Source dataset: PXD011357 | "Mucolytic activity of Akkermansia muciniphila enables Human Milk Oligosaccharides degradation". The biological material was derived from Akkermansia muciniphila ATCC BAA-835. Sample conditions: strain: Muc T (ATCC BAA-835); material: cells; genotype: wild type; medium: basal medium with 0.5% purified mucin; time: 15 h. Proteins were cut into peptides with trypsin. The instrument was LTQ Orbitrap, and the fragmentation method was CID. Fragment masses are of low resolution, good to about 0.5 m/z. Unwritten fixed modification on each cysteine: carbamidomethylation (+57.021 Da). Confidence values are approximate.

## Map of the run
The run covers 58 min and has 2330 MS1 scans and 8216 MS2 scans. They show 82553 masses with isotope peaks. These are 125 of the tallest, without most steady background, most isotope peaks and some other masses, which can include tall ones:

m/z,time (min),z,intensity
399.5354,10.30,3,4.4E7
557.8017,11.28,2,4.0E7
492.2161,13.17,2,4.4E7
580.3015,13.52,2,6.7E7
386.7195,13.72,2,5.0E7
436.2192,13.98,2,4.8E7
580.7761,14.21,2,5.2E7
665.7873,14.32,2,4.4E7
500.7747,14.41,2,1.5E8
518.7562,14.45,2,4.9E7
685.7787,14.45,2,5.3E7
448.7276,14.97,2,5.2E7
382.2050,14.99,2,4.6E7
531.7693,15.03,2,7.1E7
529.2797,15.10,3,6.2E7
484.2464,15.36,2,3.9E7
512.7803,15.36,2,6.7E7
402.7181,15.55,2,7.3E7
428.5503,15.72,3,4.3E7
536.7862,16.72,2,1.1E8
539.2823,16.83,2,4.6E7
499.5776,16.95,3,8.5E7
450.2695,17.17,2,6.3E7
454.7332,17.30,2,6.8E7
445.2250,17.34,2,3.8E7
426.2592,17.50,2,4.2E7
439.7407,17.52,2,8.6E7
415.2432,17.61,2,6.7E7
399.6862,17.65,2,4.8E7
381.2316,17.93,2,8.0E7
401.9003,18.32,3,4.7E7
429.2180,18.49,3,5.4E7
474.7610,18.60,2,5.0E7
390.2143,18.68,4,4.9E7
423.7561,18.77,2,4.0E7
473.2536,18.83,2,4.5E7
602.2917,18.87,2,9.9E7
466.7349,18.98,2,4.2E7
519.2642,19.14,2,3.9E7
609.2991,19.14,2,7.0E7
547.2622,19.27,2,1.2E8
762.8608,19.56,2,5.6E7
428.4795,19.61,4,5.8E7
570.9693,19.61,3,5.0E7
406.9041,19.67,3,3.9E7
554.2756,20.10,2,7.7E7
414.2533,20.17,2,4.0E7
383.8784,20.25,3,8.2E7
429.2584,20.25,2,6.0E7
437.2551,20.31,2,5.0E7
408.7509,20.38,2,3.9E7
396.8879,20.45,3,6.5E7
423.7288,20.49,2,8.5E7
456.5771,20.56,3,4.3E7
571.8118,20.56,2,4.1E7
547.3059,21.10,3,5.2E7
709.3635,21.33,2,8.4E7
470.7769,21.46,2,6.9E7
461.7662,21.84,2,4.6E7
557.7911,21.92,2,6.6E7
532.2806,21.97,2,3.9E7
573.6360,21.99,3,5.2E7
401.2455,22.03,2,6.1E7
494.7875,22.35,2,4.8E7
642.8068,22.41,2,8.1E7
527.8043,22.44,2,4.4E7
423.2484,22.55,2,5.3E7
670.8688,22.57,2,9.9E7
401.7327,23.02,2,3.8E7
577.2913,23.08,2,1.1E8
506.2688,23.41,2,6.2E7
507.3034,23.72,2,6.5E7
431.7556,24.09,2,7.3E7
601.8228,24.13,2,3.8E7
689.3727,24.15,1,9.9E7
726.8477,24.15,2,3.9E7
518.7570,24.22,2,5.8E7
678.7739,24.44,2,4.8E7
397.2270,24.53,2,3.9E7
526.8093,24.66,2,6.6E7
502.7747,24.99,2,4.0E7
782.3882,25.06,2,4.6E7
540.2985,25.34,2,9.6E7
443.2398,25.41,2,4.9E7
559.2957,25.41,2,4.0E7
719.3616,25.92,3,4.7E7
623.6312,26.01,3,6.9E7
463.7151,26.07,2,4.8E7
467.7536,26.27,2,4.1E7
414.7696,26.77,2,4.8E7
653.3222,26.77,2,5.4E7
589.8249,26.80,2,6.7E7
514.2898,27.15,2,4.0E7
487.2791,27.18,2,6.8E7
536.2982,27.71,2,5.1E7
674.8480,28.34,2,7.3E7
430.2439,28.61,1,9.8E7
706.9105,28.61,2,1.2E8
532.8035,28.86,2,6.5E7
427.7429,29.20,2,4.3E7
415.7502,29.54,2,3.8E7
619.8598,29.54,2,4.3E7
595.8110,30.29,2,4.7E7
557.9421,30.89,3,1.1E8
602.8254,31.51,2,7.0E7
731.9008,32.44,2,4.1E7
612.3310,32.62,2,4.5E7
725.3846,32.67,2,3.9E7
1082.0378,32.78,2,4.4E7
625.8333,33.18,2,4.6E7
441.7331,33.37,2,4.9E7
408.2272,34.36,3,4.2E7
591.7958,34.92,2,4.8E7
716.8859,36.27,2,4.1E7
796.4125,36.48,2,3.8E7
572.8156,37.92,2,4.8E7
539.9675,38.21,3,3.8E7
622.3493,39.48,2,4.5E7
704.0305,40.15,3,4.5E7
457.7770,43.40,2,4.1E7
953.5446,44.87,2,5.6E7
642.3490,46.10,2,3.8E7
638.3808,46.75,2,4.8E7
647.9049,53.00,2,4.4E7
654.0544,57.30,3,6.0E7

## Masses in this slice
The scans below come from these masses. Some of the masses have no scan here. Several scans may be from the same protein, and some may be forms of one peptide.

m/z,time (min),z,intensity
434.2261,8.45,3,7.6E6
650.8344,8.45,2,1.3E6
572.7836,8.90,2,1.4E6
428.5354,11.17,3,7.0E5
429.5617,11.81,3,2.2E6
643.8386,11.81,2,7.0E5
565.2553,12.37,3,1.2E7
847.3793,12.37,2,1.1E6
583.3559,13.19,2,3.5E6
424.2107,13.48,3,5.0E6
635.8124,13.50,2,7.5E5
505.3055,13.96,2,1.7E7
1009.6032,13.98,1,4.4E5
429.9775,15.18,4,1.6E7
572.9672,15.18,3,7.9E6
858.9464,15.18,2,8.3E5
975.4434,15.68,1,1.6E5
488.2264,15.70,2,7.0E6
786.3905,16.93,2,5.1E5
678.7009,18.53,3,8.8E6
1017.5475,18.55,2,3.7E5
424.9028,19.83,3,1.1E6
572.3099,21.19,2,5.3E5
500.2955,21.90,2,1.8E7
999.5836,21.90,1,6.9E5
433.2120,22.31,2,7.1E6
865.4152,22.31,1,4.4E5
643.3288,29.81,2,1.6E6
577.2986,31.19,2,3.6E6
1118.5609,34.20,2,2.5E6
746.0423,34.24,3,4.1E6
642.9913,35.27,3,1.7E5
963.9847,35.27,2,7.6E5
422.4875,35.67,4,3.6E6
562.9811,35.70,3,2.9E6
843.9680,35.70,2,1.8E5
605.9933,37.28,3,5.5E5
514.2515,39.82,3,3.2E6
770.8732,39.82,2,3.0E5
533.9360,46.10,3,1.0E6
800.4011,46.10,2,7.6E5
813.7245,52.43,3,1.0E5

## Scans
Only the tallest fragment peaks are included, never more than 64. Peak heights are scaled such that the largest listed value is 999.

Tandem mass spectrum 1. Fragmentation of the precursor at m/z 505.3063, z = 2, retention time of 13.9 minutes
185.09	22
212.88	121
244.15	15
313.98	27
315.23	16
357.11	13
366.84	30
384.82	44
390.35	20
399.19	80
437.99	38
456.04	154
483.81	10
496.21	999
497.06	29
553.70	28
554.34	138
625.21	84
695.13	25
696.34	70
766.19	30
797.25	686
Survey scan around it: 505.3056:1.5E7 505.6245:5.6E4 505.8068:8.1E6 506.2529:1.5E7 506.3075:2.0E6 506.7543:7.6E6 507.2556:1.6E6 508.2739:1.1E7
Best hit: LVTAAPAAAPK - very high
From: Uncharacterized protein (Amuc_0126, B2ULS6)
Interpreted peaks: 554.34 y6, 625.21 y7 +A, 696.34 y8 +A, 797.25 y9 +T, 399.19 y9++, 212.88 b2 +LV, 313.98 b3 +T, 384.82 b4 +A, 456.04 b5 +A, 695.13 b8 +PAA, 766.19 b9 +A, 437.99 b5-H2O, 185.09 a2, 357.11 a4, 496.21 prec-H2O++

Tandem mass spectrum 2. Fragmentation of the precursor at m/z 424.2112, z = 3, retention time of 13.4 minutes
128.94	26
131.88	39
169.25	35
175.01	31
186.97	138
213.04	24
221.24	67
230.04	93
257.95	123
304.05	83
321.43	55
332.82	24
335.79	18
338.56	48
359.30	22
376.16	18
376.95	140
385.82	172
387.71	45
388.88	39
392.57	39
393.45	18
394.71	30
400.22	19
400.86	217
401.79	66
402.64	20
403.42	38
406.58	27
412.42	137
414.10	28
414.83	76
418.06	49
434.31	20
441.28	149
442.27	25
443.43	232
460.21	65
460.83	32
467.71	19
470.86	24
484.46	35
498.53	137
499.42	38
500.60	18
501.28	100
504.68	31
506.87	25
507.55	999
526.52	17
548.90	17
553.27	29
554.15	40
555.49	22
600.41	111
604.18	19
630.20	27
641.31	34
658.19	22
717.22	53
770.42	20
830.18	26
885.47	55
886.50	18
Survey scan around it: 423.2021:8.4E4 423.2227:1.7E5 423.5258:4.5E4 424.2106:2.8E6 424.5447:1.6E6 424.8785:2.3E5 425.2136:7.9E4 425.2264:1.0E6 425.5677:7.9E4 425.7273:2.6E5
Best hit: AWKDESLHER - very high
From: Uncharacterized protein (Amuc_0126, B2ULS6)
Interpreted peaks: 175.01 y1 +R, 304.05 y2 +E, 441.28 y3 +H, 554.15 y4 +L, 641.31 y5 +S, 770.42 y6 +E, 385.82 y6++, 885.47 y7 +D, 443.43 y7++, 507.55 y8++ +K, 600.41 y9++ +W, 400.86 y9+++, 257.95 b2 +AW, 501.28 b4 +KD, 630.20 b5 +E, 717.22 b6 +S, 359.30 b6++, 830.18 b7 +L, 230.04 a2, 376.95 y6-H2O++ or y6-NH3++, 498.53 y8-H2O++ or y8-NH3++, 442.27 y3 13C, 886.50 y7 13C

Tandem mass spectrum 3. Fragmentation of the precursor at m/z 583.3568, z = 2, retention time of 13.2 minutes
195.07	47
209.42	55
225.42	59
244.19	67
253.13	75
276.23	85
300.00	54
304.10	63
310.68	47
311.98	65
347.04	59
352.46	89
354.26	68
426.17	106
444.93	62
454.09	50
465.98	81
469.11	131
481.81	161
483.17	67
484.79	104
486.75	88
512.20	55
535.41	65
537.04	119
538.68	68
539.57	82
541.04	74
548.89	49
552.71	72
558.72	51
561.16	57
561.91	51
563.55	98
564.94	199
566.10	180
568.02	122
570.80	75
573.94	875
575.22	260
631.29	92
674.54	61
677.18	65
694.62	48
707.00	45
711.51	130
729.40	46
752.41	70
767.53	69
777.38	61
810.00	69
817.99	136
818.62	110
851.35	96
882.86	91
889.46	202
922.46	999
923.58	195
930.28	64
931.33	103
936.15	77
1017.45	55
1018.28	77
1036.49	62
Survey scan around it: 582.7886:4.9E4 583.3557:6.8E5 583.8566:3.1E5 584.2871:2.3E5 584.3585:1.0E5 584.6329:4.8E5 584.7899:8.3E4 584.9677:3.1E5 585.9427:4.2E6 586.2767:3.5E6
Best hit: RLVTAAPAAAPK - moderate
From: Uncharacterized protein (Amuc_0126, B2ULS6), if the peptide is right
Interpreted peaks: 244.19 y2 +PK, 851.35 b9, 922.46 b10 +A, 253.13 b2-NH3, 573.94 prec-H2O++, 923.58 b10 13C

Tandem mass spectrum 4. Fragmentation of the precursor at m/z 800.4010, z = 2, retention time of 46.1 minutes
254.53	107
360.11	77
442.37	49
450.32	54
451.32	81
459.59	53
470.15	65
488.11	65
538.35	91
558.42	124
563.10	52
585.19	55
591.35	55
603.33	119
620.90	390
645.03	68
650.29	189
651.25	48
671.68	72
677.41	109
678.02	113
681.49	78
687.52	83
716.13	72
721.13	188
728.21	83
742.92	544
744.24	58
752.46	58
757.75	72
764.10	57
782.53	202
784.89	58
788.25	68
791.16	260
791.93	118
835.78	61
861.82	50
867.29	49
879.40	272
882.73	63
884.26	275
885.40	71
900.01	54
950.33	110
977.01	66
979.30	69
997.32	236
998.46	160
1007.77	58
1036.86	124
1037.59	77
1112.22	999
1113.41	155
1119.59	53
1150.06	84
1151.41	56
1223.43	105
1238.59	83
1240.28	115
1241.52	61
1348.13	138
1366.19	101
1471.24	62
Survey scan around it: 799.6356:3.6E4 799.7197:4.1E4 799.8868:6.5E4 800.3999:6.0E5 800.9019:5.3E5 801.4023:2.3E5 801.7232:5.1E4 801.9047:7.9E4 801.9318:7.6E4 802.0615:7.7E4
Best hit: DMLKDLYASISESK - very high
From: Uncharacterized protein (Amuc_0126, B2ULS6)
Interpreted peaks: 563.10 y5, 650.29 y6 +S, 721.13 y7 +A, 884.26 y8 +Y, 997.32 y9 +L, 1112.22 y10 +D, 1240.28 y11 +K, 620.90 y11++, 677.41 y12++ +L, 742.92 y13++ +M, 360.11 b3 +DML, 488.11 b4 +K, 603.33 b5 +D, 716.13 b6 +L, 879.40 b7 +Y, 950.33 b8 +A, 867.29 y8-NH3, 979.30 y9-H2O, 1223.43 y11-NH3, 470.15 b4-H2O, 585.19 b5-H2O, 791.16 prec-H2O++, 651.25 y6 13C, 885.40 y8 13C, 998.46 y9 13C, 1113.41 y10 13C

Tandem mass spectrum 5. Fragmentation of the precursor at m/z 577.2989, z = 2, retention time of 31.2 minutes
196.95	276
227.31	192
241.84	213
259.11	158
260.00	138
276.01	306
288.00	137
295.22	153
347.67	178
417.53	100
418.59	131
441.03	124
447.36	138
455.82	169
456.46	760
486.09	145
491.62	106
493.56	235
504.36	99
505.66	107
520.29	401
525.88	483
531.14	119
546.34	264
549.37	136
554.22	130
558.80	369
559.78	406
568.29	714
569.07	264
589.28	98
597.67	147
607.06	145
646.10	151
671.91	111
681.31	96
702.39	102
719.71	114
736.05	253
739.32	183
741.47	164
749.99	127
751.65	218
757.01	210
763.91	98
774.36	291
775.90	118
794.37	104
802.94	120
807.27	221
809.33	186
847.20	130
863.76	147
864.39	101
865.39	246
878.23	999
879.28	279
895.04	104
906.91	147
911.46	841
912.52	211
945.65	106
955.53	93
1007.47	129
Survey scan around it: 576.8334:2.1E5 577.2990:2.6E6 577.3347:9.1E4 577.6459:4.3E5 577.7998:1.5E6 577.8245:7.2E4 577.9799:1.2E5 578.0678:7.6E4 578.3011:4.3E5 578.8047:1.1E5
Best hit: FQAAEEALFK - high
From: Uncharacterized protein (Amuc_0126, B2ULS6)
Interpreted peaks: 607.06 y5, 736.05 y6 +E, 807.27 y7 +A, 878.23 y8 +A, 276.01 b2 +FQ, 1007.47 b9, 568.29 prec-H2O++, 879.28 y8 13C

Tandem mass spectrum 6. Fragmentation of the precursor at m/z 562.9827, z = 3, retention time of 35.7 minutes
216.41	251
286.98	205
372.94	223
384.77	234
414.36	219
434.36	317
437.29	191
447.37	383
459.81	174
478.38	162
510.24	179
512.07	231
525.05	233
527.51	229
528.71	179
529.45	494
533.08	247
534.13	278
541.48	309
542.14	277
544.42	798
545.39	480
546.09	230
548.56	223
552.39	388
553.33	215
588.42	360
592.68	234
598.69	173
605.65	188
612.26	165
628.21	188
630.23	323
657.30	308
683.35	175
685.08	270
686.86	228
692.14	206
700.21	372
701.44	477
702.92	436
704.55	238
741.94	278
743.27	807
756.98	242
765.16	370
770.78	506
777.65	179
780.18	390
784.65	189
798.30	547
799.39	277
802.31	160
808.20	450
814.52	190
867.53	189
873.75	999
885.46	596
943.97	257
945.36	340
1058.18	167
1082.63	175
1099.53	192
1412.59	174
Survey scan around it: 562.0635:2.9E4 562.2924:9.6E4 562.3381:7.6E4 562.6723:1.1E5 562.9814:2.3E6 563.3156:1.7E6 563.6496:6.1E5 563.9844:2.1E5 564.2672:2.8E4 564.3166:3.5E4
Best hit: TGEDKVIAAVDKALEK - very high
From: Uncharacterized protein (Amuc_0126, B2ULS6)
Interpreted peaks: 588.42 y5, 802.31 y7 +VD, 437.29 y8++ +A, 529.45 y10++ +IA, 700.21 y13++ +DKV, 765.16 y14++ +E, 630.23 b6, 743.27 b7 +I, 814.52 b8 +A, 885.46 b9 +A, 1099.53 b11 +VD, 770.78 b15++, 612.26 b6-H2O, 434.36 b9-H2O++, 541.48 b11-H2O++

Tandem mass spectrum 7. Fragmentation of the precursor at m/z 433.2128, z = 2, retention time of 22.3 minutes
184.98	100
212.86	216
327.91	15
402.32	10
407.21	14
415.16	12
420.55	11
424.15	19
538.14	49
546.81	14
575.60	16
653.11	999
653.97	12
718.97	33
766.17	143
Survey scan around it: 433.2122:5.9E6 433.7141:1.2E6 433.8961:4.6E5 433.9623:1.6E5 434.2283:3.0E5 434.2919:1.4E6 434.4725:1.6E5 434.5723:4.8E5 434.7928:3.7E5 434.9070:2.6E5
Best hit: VLDMMEK - very high
From: Uncharacterized protein (Amuc_0126, B2ULS6)
Interpreted peaks: 538.14 y4, 653.11 y5 +D, 766.17 y6 +L, 212.86 b2 +VL, 718.97 b6, 184.98 a2, 653.97 y5 13C

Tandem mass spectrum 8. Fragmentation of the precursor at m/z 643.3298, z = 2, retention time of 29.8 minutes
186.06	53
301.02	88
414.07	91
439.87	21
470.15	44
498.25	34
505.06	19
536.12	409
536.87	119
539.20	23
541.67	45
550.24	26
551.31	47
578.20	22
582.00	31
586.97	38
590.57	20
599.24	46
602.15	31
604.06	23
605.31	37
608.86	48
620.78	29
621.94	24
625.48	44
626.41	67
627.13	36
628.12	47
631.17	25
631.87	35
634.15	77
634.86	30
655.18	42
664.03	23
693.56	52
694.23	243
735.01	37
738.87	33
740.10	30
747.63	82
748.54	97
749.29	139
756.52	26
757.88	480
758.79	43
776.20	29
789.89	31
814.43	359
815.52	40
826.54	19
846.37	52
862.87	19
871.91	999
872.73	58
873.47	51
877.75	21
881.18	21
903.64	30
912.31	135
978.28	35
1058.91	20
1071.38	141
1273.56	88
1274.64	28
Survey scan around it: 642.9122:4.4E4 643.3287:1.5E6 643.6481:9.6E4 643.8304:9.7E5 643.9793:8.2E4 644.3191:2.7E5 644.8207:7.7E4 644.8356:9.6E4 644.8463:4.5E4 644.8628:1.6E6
Best hit: no reliable match

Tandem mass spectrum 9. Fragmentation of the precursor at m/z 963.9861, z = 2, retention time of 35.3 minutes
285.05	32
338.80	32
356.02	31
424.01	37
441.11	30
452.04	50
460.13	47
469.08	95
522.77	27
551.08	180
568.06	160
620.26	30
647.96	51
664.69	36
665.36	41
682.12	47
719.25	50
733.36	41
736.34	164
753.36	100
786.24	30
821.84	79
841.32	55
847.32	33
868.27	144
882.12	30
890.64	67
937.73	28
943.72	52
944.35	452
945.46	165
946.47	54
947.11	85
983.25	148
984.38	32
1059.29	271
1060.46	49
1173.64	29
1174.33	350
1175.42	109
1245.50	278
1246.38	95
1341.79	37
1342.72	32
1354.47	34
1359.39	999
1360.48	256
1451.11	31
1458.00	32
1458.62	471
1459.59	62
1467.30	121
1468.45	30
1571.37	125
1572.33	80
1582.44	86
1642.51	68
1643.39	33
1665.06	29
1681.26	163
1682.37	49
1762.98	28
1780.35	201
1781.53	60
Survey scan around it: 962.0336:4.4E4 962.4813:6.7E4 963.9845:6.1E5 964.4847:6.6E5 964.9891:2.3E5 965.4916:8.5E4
Best hit: NGLALVNADDPNCLDVVK - very high
From: UDP-N-acetylmuramate (Amuc_0681, B2UPY3)
Interpreted peaks: 460.13 y4, 733.36 y6 +CL, 847.32 y7 +N, 944.35 y8 +P, 1059.29 y9 +D, 1174.33 y10 +D, 1245.50 y11 +A, 1359.39 y12 +N, 1458.62 y13 +V, 1571.37 y14 +L, 786.24 y14++, 1642.51 y15 +A, 821.84 y15++, 285.05 b3 +NGL, 356.02 b4 +A, 469.08 b5 +L, 568.06 b6 +V, 682.12 b7 +N, 753.36 b8 +A, 868.27 b9 +D, 983.25 b10 +D, 1354.47 b13 +PNC, 1467.30 b14 +L, 1582.44 b15 +D, 1780.35 b17 +VV, 338.80 b4-NH3, 452.04 b5-NH3, 551.08 b6-NH3, 736.34 b8-NH3, 441.11 a5, 945.46 y8 13C, 984.38 b10 13C, 1060.46 y9 13C, 1175.42 y10 13C, 1246.38 y11 13C, 1360.48 y12 13C, 1459.59 y13 13C, 1468.45 b14 13C, 1572.33 y14 13C, 1643.39 y15 13C, 1781.53 b17 13C

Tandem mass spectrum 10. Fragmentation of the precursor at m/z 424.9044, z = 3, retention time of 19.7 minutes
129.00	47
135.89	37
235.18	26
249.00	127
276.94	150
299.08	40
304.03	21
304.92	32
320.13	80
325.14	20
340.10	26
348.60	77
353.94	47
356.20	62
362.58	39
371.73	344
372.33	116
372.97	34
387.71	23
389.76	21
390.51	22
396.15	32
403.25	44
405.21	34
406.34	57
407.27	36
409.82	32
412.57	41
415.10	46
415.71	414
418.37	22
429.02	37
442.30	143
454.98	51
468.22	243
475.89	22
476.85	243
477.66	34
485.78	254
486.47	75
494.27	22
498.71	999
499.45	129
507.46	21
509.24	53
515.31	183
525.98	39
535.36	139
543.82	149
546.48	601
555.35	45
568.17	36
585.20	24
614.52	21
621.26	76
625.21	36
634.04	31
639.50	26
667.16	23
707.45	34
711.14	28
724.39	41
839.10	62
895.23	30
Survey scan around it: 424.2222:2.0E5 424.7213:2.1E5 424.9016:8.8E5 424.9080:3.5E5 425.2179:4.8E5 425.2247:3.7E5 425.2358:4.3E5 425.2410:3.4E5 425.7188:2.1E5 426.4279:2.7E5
Best hit: YLIDEAPPAKR - very high
From: Uncharacterized protein (Amuc_0126, B2ULS6)
Interpreted peaks: 639.50 y6, 320.13 y6++, 442.30 y8++ +DE, 498.71 y9++ +I, 555.35 y10++ +L, 276.94 b2 +YL, 485.78 b9++, 546.48 y10-H2O++, 372.33 b3-H2O, 476.85 b9-H2O++, 249.00 a2

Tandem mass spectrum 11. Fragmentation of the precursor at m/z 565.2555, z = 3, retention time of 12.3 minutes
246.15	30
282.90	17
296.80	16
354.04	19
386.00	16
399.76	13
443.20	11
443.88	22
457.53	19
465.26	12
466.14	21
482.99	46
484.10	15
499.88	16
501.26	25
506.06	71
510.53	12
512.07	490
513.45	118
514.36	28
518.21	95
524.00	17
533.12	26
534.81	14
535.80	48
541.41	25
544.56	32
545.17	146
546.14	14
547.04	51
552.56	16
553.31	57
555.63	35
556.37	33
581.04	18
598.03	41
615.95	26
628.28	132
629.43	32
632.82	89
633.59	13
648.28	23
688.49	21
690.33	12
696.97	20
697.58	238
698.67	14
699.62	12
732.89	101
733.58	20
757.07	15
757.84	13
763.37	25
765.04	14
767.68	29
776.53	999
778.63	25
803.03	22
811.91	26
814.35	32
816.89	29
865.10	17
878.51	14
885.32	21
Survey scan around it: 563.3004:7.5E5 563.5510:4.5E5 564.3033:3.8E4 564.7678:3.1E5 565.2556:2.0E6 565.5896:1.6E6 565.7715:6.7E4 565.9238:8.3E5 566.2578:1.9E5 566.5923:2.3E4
Best hit: AASAEDRDDDDSSVIK - very high
From: Uncharacterized protein (Amuc_0126, B2ULS6)
Interpreted peaks: 648.28 y6, 763.37 y7 +D, 632.82 y11++, 697.58 y12++ +E, 732.89 y13++ +A, 776.53 y14++ +S, 518.21 y14+++, 811.91 y15++ +A, 545.17 b6, 512.07 y14-H2O+++, 546.14 b6 13C

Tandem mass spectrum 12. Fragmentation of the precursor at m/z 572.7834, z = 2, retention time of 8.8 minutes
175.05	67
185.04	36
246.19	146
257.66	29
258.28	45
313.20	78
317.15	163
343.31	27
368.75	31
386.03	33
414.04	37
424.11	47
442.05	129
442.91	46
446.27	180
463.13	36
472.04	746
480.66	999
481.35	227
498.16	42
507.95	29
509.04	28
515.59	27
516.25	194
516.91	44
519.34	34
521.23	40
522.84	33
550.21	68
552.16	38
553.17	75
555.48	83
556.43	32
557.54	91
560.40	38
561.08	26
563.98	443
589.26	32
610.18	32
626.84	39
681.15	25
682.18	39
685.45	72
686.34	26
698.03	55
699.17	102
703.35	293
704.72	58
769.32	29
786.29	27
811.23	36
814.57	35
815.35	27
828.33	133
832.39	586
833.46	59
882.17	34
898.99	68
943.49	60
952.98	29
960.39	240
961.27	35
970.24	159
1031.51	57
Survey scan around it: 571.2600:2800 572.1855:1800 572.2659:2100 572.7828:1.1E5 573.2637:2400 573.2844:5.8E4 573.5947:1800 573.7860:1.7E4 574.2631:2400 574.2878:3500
Best hit: LAQEQEEAAR - very high
From: Uncharacterized protein (Amuc_0126, B2ULS6)
Interpreted peaks: 175.05 y1 +R, 246.19 y2 +A, 317.15 y3 +A, 446.27 y4 +E, 703.35 y6 +QE, 832.39 y7 +E, 960.39 y8 +Q, 480.66 y8++, 1031.51 y9 +A, 516.25 y9++, 185.04 b2 +LA, 313.20 b3 +Q, 442.05 b4 +E, 699.17 b6 +QE, 828.33 b7 +E, 970.24 b9 +AA, 424.11 b4-H2O, 552.16 b5-H2O, 553.17 b5-NH3, 682.18 b6-NH3, 811.23 b7-NH3, 563.98 prec-H2O++, 442.91 b4 13C, 833.46 y7 13C, 961.27 y8 13C

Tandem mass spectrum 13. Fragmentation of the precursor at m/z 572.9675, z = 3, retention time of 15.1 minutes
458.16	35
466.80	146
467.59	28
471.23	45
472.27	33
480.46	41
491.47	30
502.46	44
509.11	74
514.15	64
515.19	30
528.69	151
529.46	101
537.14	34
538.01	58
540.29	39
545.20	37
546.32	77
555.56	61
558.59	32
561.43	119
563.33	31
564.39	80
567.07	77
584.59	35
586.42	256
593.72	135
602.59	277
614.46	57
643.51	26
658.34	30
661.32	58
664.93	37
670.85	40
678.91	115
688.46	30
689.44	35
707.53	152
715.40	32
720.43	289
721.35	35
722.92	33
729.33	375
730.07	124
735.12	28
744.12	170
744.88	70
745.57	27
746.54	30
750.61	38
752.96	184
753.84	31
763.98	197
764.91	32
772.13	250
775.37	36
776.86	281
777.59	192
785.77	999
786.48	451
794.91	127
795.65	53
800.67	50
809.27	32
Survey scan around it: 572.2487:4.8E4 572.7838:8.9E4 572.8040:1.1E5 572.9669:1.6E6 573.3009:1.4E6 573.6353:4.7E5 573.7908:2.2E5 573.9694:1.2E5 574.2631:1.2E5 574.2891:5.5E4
Best hit: VLSVDRDRDDNATLK - very high
From: Uncharacterized protein (Amuc_0126, B2ULS6)
Interpreted peaks: 602.59 y10++, 785.77 b7, 586.42 b10++ +RDD, 729.33 b13++ +NAT

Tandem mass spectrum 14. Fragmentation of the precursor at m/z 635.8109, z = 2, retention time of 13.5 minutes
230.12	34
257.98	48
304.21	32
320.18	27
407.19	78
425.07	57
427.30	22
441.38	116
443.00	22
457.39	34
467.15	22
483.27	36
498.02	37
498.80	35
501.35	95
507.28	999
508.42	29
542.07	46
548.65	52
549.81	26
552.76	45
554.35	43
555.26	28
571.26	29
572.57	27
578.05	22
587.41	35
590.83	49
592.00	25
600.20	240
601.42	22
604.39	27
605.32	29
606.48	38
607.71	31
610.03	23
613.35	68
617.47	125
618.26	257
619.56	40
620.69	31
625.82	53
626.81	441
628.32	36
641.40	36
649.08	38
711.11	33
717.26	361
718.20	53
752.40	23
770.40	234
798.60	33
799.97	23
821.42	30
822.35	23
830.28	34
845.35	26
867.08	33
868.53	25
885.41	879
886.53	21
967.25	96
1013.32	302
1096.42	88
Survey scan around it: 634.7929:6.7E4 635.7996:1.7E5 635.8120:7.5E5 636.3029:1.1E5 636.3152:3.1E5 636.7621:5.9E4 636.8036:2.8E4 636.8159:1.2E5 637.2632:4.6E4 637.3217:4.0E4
Same neutral mass as scan 2, in a different charge state and at about the same time. The peaks in common include that scan's y2, y3, y4, y5, y6, y7, y8++ and y9++.
Best hit: AWKDESLHER - very high
From: Uncharacterized protein (Amuc_0126, B2ULS6)
Interpreted peaks: 304.21 y2 +ER, 441.38 y3 +H, 554.35 y4 +L, 641.40 y5 +S, 770.40 y6 +E, 885.41 y7 +D, 1013.32 y8 +K, 507.28 y8++, 600.20 y9++ +W, 257.98 b2 +AW, 501.35 b4 +KD, 717.26 b6 +ES, 830.28 b7 +L, 967.25 b8 +H, 1096.42 b9 +E, 752.40 y6-H2O, 483.27 b4-H2O, 613.35 b5-NH3, 230.12 a2, 626.81 prec-H2O++, 718.20 b6 13C, 886.53 y7 13C

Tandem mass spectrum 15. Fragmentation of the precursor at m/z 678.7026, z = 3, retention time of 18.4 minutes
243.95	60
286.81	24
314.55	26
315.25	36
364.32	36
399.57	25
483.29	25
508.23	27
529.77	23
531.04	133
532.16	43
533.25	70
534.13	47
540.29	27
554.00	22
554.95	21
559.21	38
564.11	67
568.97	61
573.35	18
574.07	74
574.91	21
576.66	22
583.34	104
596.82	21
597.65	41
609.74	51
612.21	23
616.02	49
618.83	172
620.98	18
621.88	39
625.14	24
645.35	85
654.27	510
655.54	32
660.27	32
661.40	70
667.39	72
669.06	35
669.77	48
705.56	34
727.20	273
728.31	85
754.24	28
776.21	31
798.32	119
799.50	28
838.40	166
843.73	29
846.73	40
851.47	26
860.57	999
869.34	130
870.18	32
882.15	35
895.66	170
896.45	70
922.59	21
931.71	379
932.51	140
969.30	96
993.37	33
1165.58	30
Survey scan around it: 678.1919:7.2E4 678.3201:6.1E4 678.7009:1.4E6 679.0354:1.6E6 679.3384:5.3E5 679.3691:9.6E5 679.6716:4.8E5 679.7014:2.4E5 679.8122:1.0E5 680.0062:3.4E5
Best hit: TAAAPAAAEKSPVAAPESAVPK - very high
From: Uncharacterized protein (Amuc_0126, B2ULS6)
Interpreted peaks: 727.20 y7, 798.32 y8 +A, 399.57 y8++, 869.34 y9 +A, 533.25 y11++ +PV, 576.66 y12++ +S, 776.21 y16++, 860.57 y18++ +PA, 931.71 y20++ +AA, 625.14 b8, 754.24 b9 +E, 969.30 b11 +KS, 1165.58 b13 +PV, 583.34 b13++, 618.83 b14++ +A, 654.27 b15++ +A, 612.21 y6-H2O, 645.35 b15-H2O++, 895.66 b20++ or y19++, 728.31 y7 13C, 799.50 y8 13C, 870.18 y9 13C

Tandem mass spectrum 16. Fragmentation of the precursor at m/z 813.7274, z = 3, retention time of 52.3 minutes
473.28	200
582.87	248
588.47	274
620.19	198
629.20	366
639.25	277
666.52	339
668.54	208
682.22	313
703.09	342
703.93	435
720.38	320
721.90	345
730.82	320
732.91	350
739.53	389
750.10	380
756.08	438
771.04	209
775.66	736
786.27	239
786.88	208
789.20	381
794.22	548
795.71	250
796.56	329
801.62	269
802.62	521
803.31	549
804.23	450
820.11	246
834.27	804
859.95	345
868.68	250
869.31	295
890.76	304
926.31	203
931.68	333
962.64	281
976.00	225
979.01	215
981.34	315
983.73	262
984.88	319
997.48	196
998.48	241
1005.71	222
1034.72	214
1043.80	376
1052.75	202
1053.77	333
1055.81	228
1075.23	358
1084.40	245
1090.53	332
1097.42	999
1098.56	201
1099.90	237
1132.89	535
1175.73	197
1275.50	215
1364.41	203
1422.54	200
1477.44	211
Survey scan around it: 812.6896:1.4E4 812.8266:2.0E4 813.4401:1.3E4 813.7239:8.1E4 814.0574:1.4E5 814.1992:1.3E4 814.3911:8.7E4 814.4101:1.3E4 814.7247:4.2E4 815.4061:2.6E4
Best hit: ENWPGAAHLVSIMAQMDDNIAR - very high
From: Uncharacterized protein (Amuc_0126, B2ULS6)
Interpreted peaks: 473.28 y4, 703.09 y6 +DD, 834.27 y7 +M, 582.87 y10++ +MAQ, 639.25 y11++ +I, 1364.41 y12 +S, 789.20 y14++ +LV, 1005.71 y19++, 1075.23 b10, 1275.50 b12 +SI, 703.93 b13++ +M, 1477.44 b14 +A, 739.53 b14++, 803.31 b15++ +Q, 869.31 b16++ +M, 926.31 b17++ +D, 983.73 b18++ +D, 1097.42 b20++ +NI, 1132.89 b21++ +A

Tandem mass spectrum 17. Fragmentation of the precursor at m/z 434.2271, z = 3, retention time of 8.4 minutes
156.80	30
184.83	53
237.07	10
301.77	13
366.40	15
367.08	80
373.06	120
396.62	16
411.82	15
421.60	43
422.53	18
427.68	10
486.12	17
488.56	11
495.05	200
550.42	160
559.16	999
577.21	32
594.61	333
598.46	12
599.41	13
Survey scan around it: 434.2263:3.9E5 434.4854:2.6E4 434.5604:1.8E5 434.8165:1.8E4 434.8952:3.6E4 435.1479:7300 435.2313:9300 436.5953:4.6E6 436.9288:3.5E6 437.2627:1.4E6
Best hit: LAQEQEEAARR - very high
From: Uncharacterized protein (Amuc_0126, B2ULS6)
Interpreted peaks: 495.05 y8++, 559.16 y9++ +Q, 373.06 y9+++, 594.61 y10++ +A

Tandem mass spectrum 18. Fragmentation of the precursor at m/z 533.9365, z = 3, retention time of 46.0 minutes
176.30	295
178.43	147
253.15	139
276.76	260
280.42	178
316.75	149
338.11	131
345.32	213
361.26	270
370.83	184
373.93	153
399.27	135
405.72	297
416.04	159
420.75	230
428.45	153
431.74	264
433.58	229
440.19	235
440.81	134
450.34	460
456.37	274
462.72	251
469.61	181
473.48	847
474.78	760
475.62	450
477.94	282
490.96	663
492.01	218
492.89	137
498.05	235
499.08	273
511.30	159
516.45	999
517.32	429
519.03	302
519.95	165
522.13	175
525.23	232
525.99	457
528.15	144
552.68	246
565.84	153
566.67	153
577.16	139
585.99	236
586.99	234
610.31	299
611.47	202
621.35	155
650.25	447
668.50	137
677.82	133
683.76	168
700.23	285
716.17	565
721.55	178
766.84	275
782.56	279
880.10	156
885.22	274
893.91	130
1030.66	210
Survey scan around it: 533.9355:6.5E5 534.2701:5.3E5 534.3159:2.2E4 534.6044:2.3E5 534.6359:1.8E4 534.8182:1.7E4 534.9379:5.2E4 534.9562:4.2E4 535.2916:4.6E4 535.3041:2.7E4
Best hit: DMLKDLYASISESK - very high
From: Uncharacterized protein (Amuc_0126, B2ULS6)
Interpreted peaks: 450.34 y4, 650.25 y6 +SI, 361.26 y7++ +A, 499.08 y9++ +LY, 716.17 b6, 440.19 b7++ +Y, 519.03 b9++ +AS, 683.76 b12++ +ISE, 528.15 prec-H2O+++

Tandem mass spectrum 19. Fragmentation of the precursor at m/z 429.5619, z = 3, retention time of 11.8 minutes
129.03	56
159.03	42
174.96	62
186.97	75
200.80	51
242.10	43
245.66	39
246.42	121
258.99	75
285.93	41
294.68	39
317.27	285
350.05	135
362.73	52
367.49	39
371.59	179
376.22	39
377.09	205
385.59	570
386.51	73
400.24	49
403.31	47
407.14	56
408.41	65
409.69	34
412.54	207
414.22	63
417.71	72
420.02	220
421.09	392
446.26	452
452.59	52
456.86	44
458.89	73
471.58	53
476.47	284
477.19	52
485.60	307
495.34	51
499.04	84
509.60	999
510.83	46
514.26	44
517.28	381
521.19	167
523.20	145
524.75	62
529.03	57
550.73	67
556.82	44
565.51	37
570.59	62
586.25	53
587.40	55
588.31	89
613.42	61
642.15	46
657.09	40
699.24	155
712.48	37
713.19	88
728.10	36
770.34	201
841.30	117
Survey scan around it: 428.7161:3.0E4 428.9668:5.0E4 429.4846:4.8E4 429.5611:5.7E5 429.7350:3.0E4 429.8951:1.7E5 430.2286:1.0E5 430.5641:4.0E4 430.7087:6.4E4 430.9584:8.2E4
Best hit: IKAEQEAAEAAR - very high
From: Uncharacterized protein (Amuc_0126, B2ULS6)
Interpreted peaks: 317.27 y3 +AAR, 446.26 y4 +E, 517.28 y5 +A, 588.31 y6 +A, 294.68 y6++, 523.20 y10++, 587.40 y11++ +K, 242.10 b2 +IK, 699.24 b6, 770.34 b7 +A, 385.59 b7++, 841.30 b8 +A, 421.09 b8++, 485.60 b9++ +E, 521.19 b10++ +A, 556.82 b11++ +A, 350.05 b6++ or y7-H2O++, 377.09 b7-H2O++ or b7-NH3++

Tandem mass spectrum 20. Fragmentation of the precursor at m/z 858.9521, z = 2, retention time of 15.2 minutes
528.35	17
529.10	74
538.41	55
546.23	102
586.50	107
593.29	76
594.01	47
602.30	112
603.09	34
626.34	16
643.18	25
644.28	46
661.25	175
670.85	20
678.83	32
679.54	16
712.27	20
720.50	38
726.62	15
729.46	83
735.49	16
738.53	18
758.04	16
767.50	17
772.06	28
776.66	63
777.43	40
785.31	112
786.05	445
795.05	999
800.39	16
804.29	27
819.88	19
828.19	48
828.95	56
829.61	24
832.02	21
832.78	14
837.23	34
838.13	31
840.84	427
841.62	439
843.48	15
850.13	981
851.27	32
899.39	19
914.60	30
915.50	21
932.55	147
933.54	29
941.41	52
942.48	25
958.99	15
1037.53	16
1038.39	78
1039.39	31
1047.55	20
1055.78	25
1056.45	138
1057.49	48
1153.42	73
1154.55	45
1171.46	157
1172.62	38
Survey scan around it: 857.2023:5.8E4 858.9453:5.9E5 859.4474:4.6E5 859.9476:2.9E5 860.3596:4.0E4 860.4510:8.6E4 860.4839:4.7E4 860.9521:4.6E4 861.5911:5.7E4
The same neutral mass as scan 13, in a different charge state and at about the same time. The peaks in common include scan 13's b7, b10++, b13++ and y10++.
Best hit: VLSVDRDRDDNATLK - very high
From: Uncharacterized protein (Amuc_0126, B2ULS6)
Interpreted peaks: 546.23 y5, 661.25 y6 +D, 932.55 y8 +RD, 602.30 y10++ +RD, 785.31 b7, 941.41 b8 +R, 1056.45 b9 +D, 1171.46 b10 +D, 586.50 b10++, 729.46 b13++ +NAT, 786.05 b14++ +L, 644.28 y6-NH3, 1038.39 b9-H2O, 1153.42 b10-H2O, 850.13 prec-H2O++, 933.54 y8 13C, 942.48 b8 13C, 1057.49 b9 13C, 1172.62 b10 13C

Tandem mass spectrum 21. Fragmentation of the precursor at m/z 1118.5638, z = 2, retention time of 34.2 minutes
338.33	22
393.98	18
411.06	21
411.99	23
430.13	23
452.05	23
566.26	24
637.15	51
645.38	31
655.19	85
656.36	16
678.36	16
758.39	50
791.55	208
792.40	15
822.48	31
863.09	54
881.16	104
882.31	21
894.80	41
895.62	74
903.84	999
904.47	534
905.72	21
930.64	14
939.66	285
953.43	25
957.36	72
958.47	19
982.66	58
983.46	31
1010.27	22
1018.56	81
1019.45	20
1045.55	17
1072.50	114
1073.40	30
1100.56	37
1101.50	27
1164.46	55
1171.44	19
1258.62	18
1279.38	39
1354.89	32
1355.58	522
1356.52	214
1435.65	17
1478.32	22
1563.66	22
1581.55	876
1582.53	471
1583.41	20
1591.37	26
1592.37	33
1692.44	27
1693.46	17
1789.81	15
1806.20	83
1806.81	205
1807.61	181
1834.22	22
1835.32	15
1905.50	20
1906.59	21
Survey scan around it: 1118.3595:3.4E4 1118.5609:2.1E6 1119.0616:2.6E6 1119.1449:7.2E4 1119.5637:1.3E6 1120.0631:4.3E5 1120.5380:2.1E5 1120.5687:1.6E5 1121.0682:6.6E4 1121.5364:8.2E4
Best hit: EAASAPQPEPSVDAQIQDALAK - very high
From: Uncharacterized protein (Amuc_0126, B2ULS6)
Interpreted peaks: 645.38 y6, 758.39 y7 +I, 957.36 y9 +AQ, 1072.50 y10 +D, 1355.58 y13 +PSV, 1581.55 y15 +PE, 791.55 y15++, 1806.81 y17 +PQ, 903.84 y17++, 939.66 y18++ +A, 1018.56 y20++ +AS, 430.13 b5, 655.19 b7 +PQ, 881.16 b9 +PE, 1164.46 b12 +PSV, 1279.38 b13 +D, 411.99 b5-H2O, 637.15 b7-H2O, 863.09 b9-H2O, 656.36 b7 13C, 882.31 b9 13C, 958.47 y9 13C, 1073.40 y10 13C, 1356.52 y13 13C, 1582.53 y15 13C, 1807.61 y17 13C

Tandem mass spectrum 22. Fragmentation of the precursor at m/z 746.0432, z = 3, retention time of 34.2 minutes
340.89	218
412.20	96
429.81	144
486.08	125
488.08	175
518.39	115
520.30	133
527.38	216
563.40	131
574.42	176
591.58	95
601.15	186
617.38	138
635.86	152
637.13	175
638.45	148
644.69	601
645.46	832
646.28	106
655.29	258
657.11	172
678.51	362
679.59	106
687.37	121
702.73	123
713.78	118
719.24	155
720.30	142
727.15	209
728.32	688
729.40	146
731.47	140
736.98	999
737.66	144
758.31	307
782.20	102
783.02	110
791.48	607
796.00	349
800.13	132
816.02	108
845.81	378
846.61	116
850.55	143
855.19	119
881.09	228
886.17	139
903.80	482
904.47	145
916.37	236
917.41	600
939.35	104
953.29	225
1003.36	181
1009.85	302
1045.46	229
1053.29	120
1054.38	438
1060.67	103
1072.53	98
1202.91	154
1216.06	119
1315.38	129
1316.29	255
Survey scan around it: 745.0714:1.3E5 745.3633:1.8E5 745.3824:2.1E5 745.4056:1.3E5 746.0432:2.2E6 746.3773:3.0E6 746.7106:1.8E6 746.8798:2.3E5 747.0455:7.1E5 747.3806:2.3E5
The same neutral mass as scan 21, in a different charge state and at about the same time. The peaks in common include that scan's b7, y6, y7, y10, y15++ and y17++.
Best hit: EAASAPQPEPSVDAQIQDALAK - high
From: Uncharacterized protein (Amuc_0126, B2ULS6)
Interpreted peaks: 645.46 y6, 758.31 y7 +I, 1072.53 y10 +DAQ, 678.51 y13++ +PSV, 791.48 y15++ +PE, 903.80 y17++ +PQ, 1054.38 y21++, 527.38 b6, 655.29 b7 +Q, 953.29 b19++, 1009.85 b20++ +L, 412.20 b5-H2O, 646.28 y6 13C

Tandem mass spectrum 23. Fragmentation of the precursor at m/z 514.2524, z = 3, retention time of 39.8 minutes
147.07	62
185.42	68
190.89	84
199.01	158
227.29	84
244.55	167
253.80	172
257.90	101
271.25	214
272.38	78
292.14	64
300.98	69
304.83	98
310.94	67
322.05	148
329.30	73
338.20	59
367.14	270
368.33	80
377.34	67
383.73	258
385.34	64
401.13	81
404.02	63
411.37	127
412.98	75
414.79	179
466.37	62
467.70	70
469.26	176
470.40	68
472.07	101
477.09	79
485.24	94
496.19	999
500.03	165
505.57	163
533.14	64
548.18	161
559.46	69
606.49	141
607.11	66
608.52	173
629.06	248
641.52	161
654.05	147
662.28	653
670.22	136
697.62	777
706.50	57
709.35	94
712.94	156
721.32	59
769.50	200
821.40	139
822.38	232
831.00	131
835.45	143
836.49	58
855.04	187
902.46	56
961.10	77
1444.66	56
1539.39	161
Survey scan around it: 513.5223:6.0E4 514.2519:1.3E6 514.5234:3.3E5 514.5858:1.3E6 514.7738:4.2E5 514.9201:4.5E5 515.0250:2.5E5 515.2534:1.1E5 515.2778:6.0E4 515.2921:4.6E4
Best hit: FAMKLDDLDDVMK - very high
From: Uncharacterized protein (Amuc_0126, B2ULS6)
Interpreted peaks: 147.07 y1 +K, 377.34 y3 +VM, 607.11 y5 +DD, 835.45 y7 +DL, 662.28 y11++, 697.62 y12++ +A, 706.50 b6, 821.40 b7 +D, 411.37 b7++, 467.70 b8++ +L, 322.05 a3, 836.49 y7 13C

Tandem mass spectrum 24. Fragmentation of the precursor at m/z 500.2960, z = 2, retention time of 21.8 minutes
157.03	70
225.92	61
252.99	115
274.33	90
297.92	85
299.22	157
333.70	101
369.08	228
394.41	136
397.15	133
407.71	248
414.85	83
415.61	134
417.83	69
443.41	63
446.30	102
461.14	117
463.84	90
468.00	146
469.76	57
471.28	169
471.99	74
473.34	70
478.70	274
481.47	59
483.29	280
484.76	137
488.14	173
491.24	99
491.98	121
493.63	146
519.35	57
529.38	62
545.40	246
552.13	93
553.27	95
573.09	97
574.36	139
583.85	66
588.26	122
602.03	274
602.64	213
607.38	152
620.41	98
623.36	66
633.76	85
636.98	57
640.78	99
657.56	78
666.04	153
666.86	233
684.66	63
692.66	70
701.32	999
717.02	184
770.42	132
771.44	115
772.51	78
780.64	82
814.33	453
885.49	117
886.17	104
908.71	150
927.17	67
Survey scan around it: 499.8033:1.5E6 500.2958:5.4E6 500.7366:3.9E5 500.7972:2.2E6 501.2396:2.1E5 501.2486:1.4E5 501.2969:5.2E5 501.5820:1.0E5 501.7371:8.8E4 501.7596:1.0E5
Best hit: LNALVVEGGK - high
From: Uncharacterized protein (Amuc_0126, B2ULS6)
Interpreted peaks: 588.26 y6, 701.32 y7 +L, 299.22 b3 +LNA, 471.28 y5-H2O, 491.24 prec-H2O++

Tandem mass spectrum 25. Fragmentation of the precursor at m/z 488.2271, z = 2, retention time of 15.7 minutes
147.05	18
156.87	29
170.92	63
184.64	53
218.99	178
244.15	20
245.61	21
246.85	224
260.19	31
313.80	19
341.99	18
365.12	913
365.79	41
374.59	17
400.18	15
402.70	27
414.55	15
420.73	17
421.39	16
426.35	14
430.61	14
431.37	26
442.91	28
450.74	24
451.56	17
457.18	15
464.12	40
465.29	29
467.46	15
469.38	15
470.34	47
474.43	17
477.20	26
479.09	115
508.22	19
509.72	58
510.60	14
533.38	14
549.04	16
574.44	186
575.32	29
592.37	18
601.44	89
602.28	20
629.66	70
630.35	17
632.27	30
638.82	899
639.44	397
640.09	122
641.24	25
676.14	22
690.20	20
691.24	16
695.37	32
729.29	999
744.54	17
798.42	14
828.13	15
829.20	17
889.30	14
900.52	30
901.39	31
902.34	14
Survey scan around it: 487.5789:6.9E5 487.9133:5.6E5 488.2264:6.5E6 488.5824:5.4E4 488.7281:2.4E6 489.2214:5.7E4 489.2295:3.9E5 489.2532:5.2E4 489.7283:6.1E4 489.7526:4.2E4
Best hit: DMPEENIK - very high
From: Uncharacterized protein (Amuc_0126, B2ULS6)
Interpreted peaks: 260.19 y2 +IK, 632.27 y5 +EEN, 729.29 y6 +P, 365.12 y6++, 246.85 b2 +DM, 218.99 a2, 479.09 prec-H2O++

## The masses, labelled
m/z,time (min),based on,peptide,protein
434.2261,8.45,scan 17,LAQEQEEAARR,Uncharacterized protein (B2ULS6)
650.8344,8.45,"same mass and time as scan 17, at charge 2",LAQEQEEAARR,Uncharacterized protein (B2ULS6)
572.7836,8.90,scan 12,LAQEQEEAAR,Uncharacterized protein (B2ULS6)
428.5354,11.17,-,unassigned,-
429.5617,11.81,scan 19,IKAEQEAAEAAR,Uncharacterized protein (B2ULS6)
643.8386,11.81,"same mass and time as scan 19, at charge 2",IKAEQEAAEAAR,Uncharacterized protein (B2ULS6)
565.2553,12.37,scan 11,AASAEDRDDDDSSVIK,Uncharacterized protein (B2ULS6)
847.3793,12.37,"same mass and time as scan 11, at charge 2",AASAEDRDDDDSSVIK,Uncharacterized protein (B2ULS6)
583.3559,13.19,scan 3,RLVTAAPAAAPK (uncertain),"Uncharacterized protein (B2ULS6), if the peptide is right"
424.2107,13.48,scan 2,AWKDESLHER,Uncharacterized protein (B2ULS6)
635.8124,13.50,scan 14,AWKDESLHER,Uncharacterized protein (B2ULS6)
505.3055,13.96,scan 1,LVTAAPAAAPK,Uncharacterized protein (B2ULS6)
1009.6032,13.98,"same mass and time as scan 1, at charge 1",LVTAAPAAAPK,Uncharacterized protein (B2ULS6)
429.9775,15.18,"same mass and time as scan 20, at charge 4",VLSVDRDRDDNATLK,Uncharacterized protein (B2ULS6)
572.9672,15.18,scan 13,VLSVDRDRDDNATLK,Uncharacterized protein (B2ULS6)
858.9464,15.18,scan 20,VLSVDRDRDDNATLK,Uncharacterized protein (B2ULS6)
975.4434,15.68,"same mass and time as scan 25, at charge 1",DMPEENIK,Uncharacterized protein (B2ULS6)
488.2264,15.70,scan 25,DMPEENIK,Uncharacterized protein (B2ULS6)
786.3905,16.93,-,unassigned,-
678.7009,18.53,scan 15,TAAAPAAAEKSPVAAPESAVPK,Uncharacterized protein (B2ULS6)
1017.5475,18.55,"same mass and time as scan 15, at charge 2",TAAAPAAAEKSPVAAPESAVPK,Uncharacterized protein (B2ULS6)
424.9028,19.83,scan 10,YLIDEAPPAKR,Uncharacterized protein (B2ULS6)
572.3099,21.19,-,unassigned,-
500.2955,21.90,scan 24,LNALVVEGGK,Uncharacterized protein (B2ULS6)
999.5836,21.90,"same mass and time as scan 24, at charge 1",LNALVVEGGK,Uncharacterized protein (B2ULS6)
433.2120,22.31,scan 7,VLDMMEK,Uncharacterized protein (B2ULS6)
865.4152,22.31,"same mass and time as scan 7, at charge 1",VLDMMEK,Uncharacterized protein (B2ULS6)
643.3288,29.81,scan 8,unassigned,-
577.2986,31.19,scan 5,FQAAEEALFK,Uncharacterized protein (B2ULS6)
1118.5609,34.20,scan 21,EAASAPQPEPSVDAQIQDALAK,Uncharacterized protein (B2ULS6)
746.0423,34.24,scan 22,EAASAPQPEPSVDAQIQDALAK,Uncharacterized protein (B2ULS6)
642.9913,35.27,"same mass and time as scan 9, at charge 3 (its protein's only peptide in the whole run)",NGLALVNADDPNCLDVVK,UDP-N-acetylmuramate (B2UPY3) (rests on one peptide)
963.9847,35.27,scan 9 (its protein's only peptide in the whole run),NGLALVNADDPNCLDVVK,UDP-N-acetylmuramate (B2UPY3) (rests on one peptide)
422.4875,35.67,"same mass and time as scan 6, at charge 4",TGEDKVIAAVDKALEK,Uncharacterized protein (B2ULS6)
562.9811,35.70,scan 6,TGEDKVIAAVDKALEK,Uncharacterized protein (B2ULS6)
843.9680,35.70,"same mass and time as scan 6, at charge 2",TGEDKVIAAVDKALEK,Uncharacterized protein (B2ULS6)
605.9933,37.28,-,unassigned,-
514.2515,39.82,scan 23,FAMKLDDLDDVMK,Uncharacterized protein (B2ULS6)
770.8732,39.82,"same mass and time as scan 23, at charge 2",FAMKLDDLDDVMK,Uncharacterized protein (B2ULS6)
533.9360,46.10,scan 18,DMLKDLYASISESK,Uncharacterized protein (B2ULS6)
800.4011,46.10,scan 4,DMLKDLYASISESK,Uncharacterized protein (B2ULS6)
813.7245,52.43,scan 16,ENWPGAAHLVSIMAQMDDNIAR,Uncharacterized protein (B2ULS6)

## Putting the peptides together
- Scans 1, 2, 4, 5, 6, 7, 10, 11, 12, 13, 14, 15, 16, 17, 18, 19, 20, 21, 22, 23, 24 and 25: 18 peptides of Uncharacterized protein (Amuc_0126, B2ULS6). These scans cover residues 20-30, 57-67, 109-120, 147-168, 219-240, 345-354, 396-417, 452-465, 482-494, 515-525, 538-545, 559-565, 596-605, 617-631, 684-693, 726-741 and 752-767 of its 769 residues. Scan 3 may belong here too.